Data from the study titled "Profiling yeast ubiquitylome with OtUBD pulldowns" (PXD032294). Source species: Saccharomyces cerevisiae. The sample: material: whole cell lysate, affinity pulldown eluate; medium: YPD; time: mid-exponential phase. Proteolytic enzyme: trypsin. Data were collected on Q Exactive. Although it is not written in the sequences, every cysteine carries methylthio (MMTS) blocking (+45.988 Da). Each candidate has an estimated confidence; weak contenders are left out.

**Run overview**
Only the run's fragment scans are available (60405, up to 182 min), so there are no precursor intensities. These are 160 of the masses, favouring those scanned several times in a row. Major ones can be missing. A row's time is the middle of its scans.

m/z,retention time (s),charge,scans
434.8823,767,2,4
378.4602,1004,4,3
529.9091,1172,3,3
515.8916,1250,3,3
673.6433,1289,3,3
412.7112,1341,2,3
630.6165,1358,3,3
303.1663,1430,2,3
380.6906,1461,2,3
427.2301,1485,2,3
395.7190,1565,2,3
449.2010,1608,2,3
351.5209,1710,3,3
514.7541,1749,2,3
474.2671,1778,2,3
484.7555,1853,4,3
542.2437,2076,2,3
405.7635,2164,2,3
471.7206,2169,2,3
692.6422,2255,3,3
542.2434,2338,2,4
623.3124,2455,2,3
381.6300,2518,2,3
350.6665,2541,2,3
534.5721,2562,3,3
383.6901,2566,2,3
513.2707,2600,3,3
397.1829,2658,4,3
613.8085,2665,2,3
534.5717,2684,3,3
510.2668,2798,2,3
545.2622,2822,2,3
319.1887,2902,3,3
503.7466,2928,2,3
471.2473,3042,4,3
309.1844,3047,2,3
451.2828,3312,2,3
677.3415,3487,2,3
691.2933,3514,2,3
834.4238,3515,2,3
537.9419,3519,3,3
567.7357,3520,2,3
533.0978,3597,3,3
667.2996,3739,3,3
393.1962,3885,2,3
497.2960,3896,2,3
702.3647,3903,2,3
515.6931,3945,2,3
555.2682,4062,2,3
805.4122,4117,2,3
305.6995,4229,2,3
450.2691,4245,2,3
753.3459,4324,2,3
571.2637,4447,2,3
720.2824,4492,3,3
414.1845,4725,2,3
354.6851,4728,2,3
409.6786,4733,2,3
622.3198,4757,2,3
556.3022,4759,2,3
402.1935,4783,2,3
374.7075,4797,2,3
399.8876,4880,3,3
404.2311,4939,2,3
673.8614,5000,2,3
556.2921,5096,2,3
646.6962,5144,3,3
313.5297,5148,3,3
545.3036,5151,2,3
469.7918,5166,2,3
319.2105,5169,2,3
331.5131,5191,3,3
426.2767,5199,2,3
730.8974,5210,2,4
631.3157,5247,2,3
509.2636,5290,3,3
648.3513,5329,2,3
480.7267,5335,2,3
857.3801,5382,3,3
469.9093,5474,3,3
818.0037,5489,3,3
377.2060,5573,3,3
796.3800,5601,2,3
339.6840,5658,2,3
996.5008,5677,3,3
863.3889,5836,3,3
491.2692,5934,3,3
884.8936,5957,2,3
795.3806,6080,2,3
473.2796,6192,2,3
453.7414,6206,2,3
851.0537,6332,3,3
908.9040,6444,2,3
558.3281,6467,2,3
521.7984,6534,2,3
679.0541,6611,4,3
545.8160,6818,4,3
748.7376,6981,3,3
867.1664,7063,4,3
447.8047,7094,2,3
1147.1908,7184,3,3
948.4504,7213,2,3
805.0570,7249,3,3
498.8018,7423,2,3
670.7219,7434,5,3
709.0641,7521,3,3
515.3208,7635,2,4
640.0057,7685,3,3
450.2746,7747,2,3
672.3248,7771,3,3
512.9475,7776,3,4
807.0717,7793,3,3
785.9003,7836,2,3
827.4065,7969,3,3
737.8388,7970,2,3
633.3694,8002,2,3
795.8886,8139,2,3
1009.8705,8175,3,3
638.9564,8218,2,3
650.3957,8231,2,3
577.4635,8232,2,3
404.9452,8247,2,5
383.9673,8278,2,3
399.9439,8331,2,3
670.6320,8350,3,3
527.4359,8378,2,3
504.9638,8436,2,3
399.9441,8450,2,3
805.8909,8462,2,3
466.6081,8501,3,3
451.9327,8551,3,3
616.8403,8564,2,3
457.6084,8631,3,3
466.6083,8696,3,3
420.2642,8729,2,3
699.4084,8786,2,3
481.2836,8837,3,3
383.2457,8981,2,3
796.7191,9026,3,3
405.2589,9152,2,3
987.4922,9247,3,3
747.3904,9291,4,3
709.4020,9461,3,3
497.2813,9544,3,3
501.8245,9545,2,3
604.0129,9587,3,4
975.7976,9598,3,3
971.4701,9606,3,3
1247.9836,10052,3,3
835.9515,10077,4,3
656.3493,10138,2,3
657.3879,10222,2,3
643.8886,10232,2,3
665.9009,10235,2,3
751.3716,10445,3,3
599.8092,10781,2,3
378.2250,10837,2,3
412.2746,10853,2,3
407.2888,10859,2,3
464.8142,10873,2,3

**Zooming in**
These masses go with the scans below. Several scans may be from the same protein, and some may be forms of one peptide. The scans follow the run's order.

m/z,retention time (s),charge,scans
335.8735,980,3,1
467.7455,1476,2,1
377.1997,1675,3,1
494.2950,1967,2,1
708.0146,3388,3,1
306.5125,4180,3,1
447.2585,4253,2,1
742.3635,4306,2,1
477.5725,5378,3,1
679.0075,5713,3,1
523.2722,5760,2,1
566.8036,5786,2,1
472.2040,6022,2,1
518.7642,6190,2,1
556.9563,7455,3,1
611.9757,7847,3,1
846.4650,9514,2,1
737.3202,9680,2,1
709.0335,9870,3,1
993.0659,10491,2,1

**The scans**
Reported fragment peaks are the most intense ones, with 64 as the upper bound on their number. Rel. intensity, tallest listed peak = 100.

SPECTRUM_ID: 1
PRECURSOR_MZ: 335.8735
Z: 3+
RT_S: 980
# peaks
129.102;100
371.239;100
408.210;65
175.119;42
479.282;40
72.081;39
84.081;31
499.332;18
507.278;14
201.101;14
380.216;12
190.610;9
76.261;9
Best match: GRGHVKPVR (confidence 99%)
From: Small ribosomal subunit protein eS26A (RPS26A, P39938) (or a close relative)
Identified fragments: 72.081: imm(V); 84.081: imm(K-NH3); 175.119: y1; 371.239: y3; 380.216: a4; 408.210: b4; 479.282: a5; 499.332: y4; 507.278: b5

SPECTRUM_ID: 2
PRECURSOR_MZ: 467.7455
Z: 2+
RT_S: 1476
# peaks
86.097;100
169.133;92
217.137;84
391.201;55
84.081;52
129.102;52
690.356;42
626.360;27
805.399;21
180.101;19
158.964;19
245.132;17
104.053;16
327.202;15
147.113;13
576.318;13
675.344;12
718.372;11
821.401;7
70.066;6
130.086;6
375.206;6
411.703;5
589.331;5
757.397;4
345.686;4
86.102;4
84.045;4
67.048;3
Best match: LMNGKPM(ox)K (confidence 99%)
From: Plasma membrane ATPase 1 (PMA1, P05030)
Identified fragments: 70.066: imm(P); 84.081: imm(K-NH3); 86.097: imm(L/I); 104.053: imm(M); 129.102: y1-H2O; 130.086: y1-NH3; 147.113: y1; 217.137: a2; 245.132: b2; 327.202: y3-CH4SO; 345.686: y6^2; 391.201: y3; 576.318: y5; 626.360: y6-CH4SO; 690.356: y6; 821.401: y7

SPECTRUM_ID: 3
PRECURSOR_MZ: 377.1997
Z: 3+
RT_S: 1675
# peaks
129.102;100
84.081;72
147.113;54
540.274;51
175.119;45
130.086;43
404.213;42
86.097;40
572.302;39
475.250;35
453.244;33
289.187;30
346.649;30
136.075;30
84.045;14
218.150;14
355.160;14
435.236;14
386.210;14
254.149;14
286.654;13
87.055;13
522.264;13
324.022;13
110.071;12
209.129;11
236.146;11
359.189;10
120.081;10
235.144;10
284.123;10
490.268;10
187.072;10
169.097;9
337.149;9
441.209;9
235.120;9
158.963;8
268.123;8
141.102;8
Best match: ENKVSPADAAK (confidence 99%)
From: Small ribosomal subunit protein eS26A (RPS26A, P39938)
Identified fragments: 84.045: imm(E-H2O); 84.081: imm(K-NH3); 87.055: imm(N); 129.102: y1-H2O; 130.086: y1-NH3; 141.102: internal PA-CO; 147.113: y1; 169.097: internal PA; 187.072: internal AD; 218.150: y2; 284.123: internal PAD; 286.654: y6^2; 289.187: y3; 355.160: b3-NH3; 404.213: y4; 435.236: y9-NH3^2; 453.244: b4-H2O; 475.250: y5; 540.274: b5-H2O; 572.302: y6

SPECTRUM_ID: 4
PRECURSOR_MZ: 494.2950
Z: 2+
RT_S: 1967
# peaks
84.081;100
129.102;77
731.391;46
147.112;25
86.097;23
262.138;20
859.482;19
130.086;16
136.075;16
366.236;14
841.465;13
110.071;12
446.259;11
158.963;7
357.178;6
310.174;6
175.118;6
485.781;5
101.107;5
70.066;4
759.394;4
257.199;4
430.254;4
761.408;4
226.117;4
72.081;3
Best match: KKGLDAIDK (confidence 99%)
From: Plasma membrane ATPase 1 (PMA1, P05030) (or a close relative)
Identified fragments: 84.081: imm(K-NH3); 86.097: imm(L/I); 101.107: a1; 129.102: y1-H2O; 130.086: y1-NH3; 147.112: y1; 257.199: b2; 262.138: y2; 357.178: internal GLDA; 430.254: y8^2; 446.259: y4; 485.781: prec-NH3^2; 731.391: y7; 841.465: b8; 859.482: y8

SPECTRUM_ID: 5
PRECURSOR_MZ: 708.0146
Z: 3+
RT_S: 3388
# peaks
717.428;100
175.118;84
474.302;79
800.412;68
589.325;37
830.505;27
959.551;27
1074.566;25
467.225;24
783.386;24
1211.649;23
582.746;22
Best match: YGLSHDHTHDEIKDTVVR (confidence 90%)
From: Zinc-regulated transporter 1 (ZRT1, P32804)
Identified fragments: 175.118: y1; 474.302: y4; 589.325: y5; 717.428: y6; 830.505: y7; 959.551: y8; 1074.566: y9; 1211.649: y10

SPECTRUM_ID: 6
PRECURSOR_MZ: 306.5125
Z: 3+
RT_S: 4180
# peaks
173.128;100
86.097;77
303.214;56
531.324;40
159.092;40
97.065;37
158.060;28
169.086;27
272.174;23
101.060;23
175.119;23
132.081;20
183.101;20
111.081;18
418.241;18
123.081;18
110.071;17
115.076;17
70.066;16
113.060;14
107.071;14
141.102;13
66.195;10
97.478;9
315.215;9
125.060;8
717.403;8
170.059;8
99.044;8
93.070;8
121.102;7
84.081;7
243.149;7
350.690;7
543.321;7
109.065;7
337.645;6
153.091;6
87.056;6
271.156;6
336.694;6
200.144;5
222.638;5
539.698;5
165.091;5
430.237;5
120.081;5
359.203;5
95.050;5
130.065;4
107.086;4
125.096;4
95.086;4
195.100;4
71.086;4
Best match: SLWLDKR (confidence 99%)
From: tRNA (guanosine(18)-2'-O)-methyltransferase (TRM3, Q07527)
Identified fragments: 84.081: imm(K-NH3); 86.097: imm(L/I); 159.092: imm(W); 173.128: a2; 175.119: y1; 303.214: y2; 350.690: y5-NH3^2; 359.203: y5^2; 418.241: y3; 531.324: y4; 717.403: y5

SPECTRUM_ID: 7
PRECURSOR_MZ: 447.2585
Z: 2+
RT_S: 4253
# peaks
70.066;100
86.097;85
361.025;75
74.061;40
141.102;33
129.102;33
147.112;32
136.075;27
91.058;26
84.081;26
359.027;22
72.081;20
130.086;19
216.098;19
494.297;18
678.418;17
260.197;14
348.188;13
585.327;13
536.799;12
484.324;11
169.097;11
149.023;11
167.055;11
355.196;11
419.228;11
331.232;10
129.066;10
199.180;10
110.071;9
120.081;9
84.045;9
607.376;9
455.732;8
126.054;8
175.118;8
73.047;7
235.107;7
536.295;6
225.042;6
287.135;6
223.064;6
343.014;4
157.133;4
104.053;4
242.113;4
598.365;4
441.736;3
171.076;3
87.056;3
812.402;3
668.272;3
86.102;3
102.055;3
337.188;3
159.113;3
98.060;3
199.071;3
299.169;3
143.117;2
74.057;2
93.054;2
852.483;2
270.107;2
Best match: TNALYAIK (confidence 99%)
From: tRNA (guanosine(18)-2'-O)-methyltransferase (TRM3, Q07527)
Identified fragments: 74.061: a1; 84.081: imm(K-NH3); 86.097: imm(L/I); 87.056: imm(N); 129.102: y1-H2O; 130.086: y1-NH3; 136.075: imm(Y); 147.112: y1; 199.071: b2-NH3; 216.098: b2; 260.197: y2; 270.107: b3-NH3; 287.135: b3; 299.169: internal NAL; 331.232: y3; 419.228: internal ALYA; 494.297: y4; 607.376: y5; 678.418: y6

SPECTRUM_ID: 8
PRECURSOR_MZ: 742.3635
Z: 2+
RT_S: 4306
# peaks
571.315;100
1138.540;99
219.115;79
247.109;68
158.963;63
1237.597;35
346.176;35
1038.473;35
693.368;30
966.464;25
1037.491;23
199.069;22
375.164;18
Best match: M(ox)VVTATGDNTFVGR (confidence 90%)
From: Plasma membrane ATPase 1 (PMA1, P05030) (or a close relative)
Identified fragments: 219.115: a2; 247.109: b2; 346.176: b3; 693.368: y6; 966.464: y9; 1037.491: y10; 1138.540: y11; 1237.597: y12

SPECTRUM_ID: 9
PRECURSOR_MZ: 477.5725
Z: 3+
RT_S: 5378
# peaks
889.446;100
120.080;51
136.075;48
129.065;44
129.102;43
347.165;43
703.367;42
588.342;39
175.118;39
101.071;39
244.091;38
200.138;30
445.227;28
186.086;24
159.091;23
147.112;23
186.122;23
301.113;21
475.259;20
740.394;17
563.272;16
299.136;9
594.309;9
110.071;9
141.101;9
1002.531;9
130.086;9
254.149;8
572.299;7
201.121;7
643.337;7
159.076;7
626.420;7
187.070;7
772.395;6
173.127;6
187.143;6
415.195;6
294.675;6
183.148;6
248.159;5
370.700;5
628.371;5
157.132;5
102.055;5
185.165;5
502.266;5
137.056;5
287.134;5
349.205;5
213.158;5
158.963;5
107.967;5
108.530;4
Best match: AGDANIWDLKGDR (confidence 99%)
From: tRNA (guanosine(18)-2'-O)-methyltransferase (TRM3, Q07527)
Identified fragments: 101.071: a2; 129.065: b2; 159.076: internal DA-CO; 159.091: imm(W); 175.118: y1; 186.086: internal AN; 186.122: internal KG; 187.070: internal DA; 244.091: b3; 294.675: y5^2; 301.113: internal DAN; 347.165: y3; 415.195: internal IWD; 445.227: y7^2; 475.259: y4; 588.342: y5; 594.309: y10^2; 703.367: y6; 889.446: y7; 1002.531: y8

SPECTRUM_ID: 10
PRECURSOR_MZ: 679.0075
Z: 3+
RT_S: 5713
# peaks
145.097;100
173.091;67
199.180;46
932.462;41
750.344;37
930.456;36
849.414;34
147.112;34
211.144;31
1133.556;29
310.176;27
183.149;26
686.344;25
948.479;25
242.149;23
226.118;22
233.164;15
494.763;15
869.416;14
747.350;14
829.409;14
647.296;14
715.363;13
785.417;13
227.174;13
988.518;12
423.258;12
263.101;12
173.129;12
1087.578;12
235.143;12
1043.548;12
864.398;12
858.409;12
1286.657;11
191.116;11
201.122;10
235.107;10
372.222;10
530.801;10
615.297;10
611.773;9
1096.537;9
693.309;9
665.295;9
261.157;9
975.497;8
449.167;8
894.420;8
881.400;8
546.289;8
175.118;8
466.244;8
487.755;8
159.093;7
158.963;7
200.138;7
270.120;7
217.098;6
Best match: TAFDADKDKITNYELYK (confidence 99%)
From: Protein EMP47 (EMP47, P43555)
Identified fragments: 145.097: a2; 147.112: y1; 173.091: b2; 310.176: y2; 372.222: internal KDK; 423.258: y3; 449.167: internal FDAD; 715.363: y5; 829.409: y6; 849.414: y14-H2O^2; 930.456: y7; 1043.548: y8; 1286.657: y10

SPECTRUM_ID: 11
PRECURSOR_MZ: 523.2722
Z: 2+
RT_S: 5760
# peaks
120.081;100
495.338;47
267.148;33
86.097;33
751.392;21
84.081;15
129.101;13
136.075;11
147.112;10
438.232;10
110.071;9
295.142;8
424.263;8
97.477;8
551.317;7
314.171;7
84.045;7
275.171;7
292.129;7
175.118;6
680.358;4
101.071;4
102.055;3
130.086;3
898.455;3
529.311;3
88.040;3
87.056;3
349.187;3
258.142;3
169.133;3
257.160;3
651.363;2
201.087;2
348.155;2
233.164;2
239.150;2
Best match: FFAEIYQK (confidence 99%)
From: tRNA (guanosine(18)-2'-O)-methyltransferase (TRM3, Q07527)
Identified fragments: 84.045: imm(E-H2O); 84.081: imm(K-NH3); 86.097: imm(L/I); 101.071: imm(Q); 102.055: imm(E); 120.081: imm(F); 129.101: y1-H2O; 130.086: y1-NH3; 136.075: imm(Y); 147.112: y1; 201.087: internal AE; 257.160: y2-H2O; 258.142: y2-NH3; 267.148: a2; 275.171: y2; 292.129: internal YQ; 295.142: b2; 314.171: internal AEI; 348.155: internal FAE; 438.232: y3; 551.317: y4; 680.358: y5; 751.392: y6; 898.455: y7

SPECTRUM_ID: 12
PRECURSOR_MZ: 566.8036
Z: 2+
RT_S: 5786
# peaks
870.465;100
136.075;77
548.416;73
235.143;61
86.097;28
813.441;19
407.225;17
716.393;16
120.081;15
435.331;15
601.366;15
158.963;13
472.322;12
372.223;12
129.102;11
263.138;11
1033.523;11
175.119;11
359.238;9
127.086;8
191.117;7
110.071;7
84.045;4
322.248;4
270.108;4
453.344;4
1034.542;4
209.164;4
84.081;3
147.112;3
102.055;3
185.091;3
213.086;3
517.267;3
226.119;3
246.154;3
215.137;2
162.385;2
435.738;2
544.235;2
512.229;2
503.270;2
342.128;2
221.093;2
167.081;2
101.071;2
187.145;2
Best match: VYGPDEILAR (confidence 99%)
From: tRNA (guanosine(18)-2'-O)-methyltransferase (TRM3, Q07527)
Identified fragments: 84.045: imm(E-H2O); 86.097: imm(L/I); 102.055: imm(E); 136.075: imm(Y); 175.119: y1; 185.091: internal PD-CO; 213.086: internal PD; 221.093: internal YG; 235.143: a2; 246.154: y2; 263.138: b2; 270.108: internal GPD; 342.128: internal PDE; 359.238: y3; 407.225: y7^2; 435.738: y8^2; 472.322: y4; 517.267: y9^2; 601.366: y5; 716.393: y6; 813.441: y7; 870.465: y8; 1033.523: y9

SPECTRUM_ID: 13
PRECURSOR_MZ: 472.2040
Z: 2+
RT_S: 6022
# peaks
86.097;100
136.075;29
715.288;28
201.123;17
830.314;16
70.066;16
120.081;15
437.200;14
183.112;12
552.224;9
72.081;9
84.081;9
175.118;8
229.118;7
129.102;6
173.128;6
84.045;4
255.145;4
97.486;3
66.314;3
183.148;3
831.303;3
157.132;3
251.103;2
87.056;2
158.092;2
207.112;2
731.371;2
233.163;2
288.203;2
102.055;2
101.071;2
Best match: LDYDCLR (confidence 99%)
From: GDP-Man:Man(3)GlcNAc(2)-PP-Dol alpha-1,2-mannosyltransferase (ALG11, P53954)
Identified fragments: 86.097: imm(L/I); 136.075: imm(Y); 158.092: y1-NH3; 175.118: y1; 201.123: a2; 229.118: b2; 288.203: y2; 437.200: y3; 552.224: y4; 715.288: y5; 830.314: y6

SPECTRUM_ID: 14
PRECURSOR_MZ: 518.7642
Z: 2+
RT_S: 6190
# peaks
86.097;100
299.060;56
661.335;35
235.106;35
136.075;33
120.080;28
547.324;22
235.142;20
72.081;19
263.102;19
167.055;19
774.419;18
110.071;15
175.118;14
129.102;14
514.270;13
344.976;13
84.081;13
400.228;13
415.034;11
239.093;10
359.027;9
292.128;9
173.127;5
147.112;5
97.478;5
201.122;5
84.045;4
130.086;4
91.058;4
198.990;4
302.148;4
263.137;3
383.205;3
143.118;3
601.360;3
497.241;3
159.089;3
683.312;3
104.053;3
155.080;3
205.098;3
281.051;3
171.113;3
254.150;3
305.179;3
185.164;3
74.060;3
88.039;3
Best match: DFIFNPQR (confidence 99%)
From: Zinc-regulated transporter 1 (ZRT1, P32804)
Identified fragments: 84.045: imm(Q-NH3); 86.097: imm(L/I); 88.039: a1; 120.080: imm(F); 175.118: y1; 235.106: a2; 263.102: b2; 383.205: y3-NH3; 400.228: y3; 497.241: y4-NH3; 514.270: y4; 661.335: y5; 774.419: y6

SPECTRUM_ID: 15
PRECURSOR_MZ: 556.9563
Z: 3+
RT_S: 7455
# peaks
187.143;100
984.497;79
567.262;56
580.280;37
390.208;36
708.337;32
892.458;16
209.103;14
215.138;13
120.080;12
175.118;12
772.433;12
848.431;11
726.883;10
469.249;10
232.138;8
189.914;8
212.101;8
Best match: no confident match

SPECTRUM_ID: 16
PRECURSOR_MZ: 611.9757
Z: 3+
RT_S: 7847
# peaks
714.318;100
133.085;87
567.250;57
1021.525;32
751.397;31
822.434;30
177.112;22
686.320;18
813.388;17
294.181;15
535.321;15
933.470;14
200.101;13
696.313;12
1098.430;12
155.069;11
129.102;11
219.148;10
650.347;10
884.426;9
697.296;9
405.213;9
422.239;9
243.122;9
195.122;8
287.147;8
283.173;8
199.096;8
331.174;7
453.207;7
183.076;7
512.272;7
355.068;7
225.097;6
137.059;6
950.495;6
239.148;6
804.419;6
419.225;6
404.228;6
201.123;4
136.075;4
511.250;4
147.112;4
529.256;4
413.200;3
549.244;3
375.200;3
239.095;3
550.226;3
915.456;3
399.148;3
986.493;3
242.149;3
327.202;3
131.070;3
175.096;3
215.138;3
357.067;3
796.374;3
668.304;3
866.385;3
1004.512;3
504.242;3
Best match: HSLDNFVAQATDLQFK (confidence 99%)
From: Protein SSO1 (SSO1, P32867)
Identified fragments: 129.102: y1-H2O; 147.112: y1; 200.101: internal AQ; 201.123: internal SL; 225.097: b2; 242.149: internal LQ; 294.181: y2; 404.228: y3-H2O; 405.213: y3-NH3; 422.239: y3; 453.207: b4; 504.242: internal DLQF; 535.321: y4; 549.244: b5-H2O; 550.226: b5-NH3; 567.250: b5; 650.347: y5; 686.320: a6; 696.313: b6-H2O; 697.296: b6-NH3; 714.318: b6; 751.397: y6; 804.419: y7-H2O; 813.388: b7; 822.434: y7; 884.426: b8; 933.470: y8-NH3; 950.495: y8; 1004.512: y9-NH3; 1021.525: y9

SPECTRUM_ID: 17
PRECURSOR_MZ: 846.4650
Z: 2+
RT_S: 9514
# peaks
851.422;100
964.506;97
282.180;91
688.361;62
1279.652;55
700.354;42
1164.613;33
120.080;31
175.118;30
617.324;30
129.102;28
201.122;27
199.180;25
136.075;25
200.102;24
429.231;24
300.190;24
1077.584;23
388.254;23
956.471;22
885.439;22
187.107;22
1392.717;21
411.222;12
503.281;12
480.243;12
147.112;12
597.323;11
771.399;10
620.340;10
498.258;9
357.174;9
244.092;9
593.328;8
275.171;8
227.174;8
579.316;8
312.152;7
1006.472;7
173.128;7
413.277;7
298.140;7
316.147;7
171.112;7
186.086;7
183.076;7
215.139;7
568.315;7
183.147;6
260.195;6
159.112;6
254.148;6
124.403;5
Best match: VSIIDSILYANDQLK (confidence 99%)
From: tRNA (guanosine(18)-2'-O)-methyltransferase (TRM3, Q07527)
Identified fragments: 129.102: y1-H2O; 136.075: imm(Y); 147.112: y1; 159.112: a2; 173.128: internal SI-CO; 186.086: internal AN; 187.107: b2; 199.180: internal II-CO; 201.122: internal SI; 227.174: internal II; 244.092: internal DQ; 260.195: y2; 282.180: b3-H2O; 298.140: internal IDS-H2O; 300.190: b3; 316.147: internal IDS; 357.174: internal DQL; 388.254: y3; 413.277: b4; 429.231: internal SIID; 503.281: y4; 597.323: b6-H2O; 617.324: y5; 688.361: y6; 851.422: y7; 964.506: y8; 1077.584: y9; 1164.613: y10; 1279.652: y11; 1392.717: y12

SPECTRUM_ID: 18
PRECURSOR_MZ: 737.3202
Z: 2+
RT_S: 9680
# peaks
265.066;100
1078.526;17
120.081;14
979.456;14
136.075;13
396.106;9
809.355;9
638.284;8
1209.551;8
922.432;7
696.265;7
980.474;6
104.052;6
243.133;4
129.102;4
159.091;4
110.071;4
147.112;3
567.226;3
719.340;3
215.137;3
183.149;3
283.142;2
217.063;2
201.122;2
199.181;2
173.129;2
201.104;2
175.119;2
Best match: GEGHWEILGVMPC (confidence 99%)
From: Plasma membrane ATPase 1 (PMA1, P05030) (or a close relative)
Identified fragments: 104.052: imm(M); 110.071: imm(H); 159.091: imm(W); 215.137: internal EI-CO; 243.133: internal EI; 265.066: y2; 396.106: y3; 567.226: b5; 696.265: b6; 809.355: b7; 922.432: b8; 979.456: b9; 1078.526: b10; 1209.551: b11

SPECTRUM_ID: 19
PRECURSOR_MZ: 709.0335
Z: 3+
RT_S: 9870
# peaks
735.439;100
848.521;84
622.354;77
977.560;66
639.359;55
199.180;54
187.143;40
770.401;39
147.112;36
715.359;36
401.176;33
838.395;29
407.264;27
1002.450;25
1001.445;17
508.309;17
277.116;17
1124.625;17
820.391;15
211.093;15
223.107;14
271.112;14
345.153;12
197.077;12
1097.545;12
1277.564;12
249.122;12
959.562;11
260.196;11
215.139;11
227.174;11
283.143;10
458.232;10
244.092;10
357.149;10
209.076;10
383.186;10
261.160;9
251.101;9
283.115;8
Best match: VKDSAYSSYFELLNTFLK (confidence 99%)
From: tRNA (guanosine(18)-2'-O)-methyltransferase (TRM3, Q07527)
Identified fragments: 147.112: y1; 199.180: internal LL-CO; 223.107: internal YS-CO; 227.174: internal LL; 249.122: internal TF; 251.101: internal YS; 260.196: y2; 261.160: internal FL; 277.116: internal FE; 407.264: y3; 508.309: y4; 622.354: y5; 735.439: y6; 820.391: b8-H2O; 838.395: b8; 848.521: y7; 959.562: y8-H2O; 977.560: y8; 1001.445: b9; 1124.625: y9; 1277.564: b11

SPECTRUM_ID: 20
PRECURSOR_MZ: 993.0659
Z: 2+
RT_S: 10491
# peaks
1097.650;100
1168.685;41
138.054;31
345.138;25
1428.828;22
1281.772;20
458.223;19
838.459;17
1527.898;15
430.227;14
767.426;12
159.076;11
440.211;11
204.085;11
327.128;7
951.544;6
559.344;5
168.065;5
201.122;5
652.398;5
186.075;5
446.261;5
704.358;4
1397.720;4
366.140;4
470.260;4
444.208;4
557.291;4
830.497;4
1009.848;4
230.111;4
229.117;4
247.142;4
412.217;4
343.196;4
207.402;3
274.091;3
Best match: SAADIVFLAPGLSAIIDALK (confidence 99%)
From: Plasma membrane ATPase 1 (PMA1, P05030) (or a close relative)
Identified fragments: 159.076: b2; 201.122: internal LS; 229.117: internal DI; 230.111: b3; 247.142: internal VF; 327.128: b4-H2O; 345.138: b4; 430.227: a5; 440.211: b5-H2O; 446.261: y4; 458.223: b5; 557.291: b6; 559.344: y5; 704.358: b7; 830.497: y8; 1097.650: y11; 1168.685: y12; 1281.772: y13; 1428.828: y14; 1527.898: y15

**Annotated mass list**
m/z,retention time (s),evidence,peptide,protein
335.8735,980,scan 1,GRGHVKPVR,RPS26A (or a close relative)
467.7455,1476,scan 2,LMNGKPM(ox)K,PMA1
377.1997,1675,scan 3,ENKVSPADAAK,RPS26A
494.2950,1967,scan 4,KKGLDAIDK,PMA1 (or a close relative)
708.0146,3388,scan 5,YGLSHDHTHDEIKDTVVR,ZRT1
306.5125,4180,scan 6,SLWLDKR,TRM3
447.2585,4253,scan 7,TNALYAIK,TRM3
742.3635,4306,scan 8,M(ox)VVTATGDNTFVGR,PMA1 (or a close relative)
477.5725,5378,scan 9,AGDANIWDLKGDR,TRM3
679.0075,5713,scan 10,TAFDADKDKITNYELYK,EMP47
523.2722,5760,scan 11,FFAEIYQK,TRM3
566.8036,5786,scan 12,VYGPDEILAR,TRM3
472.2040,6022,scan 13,LDYDCLR,ALG11
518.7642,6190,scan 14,DFIFNPQR,ZRT1
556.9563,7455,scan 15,not assigned,-
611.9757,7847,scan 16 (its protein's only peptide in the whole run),HSLDNFVAQATDLQFK,SSO1 (rests on one peptide)
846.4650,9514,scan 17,VSIIDSILYANDQLK,TRM3
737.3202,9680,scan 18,GEGHWEILGVMPC,PMA1 (or a close relative)
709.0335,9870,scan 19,VKDSAYSSYFELLNTFLK,TRM3
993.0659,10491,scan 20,SAADIVFLAPGLSAIIDALK,PMA1 (or a close relative)

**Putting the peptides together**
- Scans 1 and 3: 2 peptides of Small ribosomal subunit protein eS26A (RPS26A, P39938). These scans cover residues 14-22 and 106-116 of its 119 residues. 1 of the peptides could also come from a close relative.
- Scans 2, 4, 8, 18 and 20: 5 peptides of Plasma membrane ATPase 1 (PMA1, P05030). These scans cover residues 258-271, 416-424, 520-532, 660-679 and 885-892 of its 918 residues. 4 of the peptides could also come from a close relative.
- Scans 5 and 14: 2 peptides of Zinc-regulated transporter 1 (ZRT1, P32804). These scans cover residues 155-172 and 341-348 of its 376 residues.
- Scans 6, 7, 9, 11, 12, 17 and 19: 7 peptides of tRNA (guanosine(18)-2'-O)-methyltransferase (TRM3, Q07527). These scans cover residues 682-689, 726-743, 955-979, 990-997, 1178-1190 and 1234-1240 of its 1436 residues.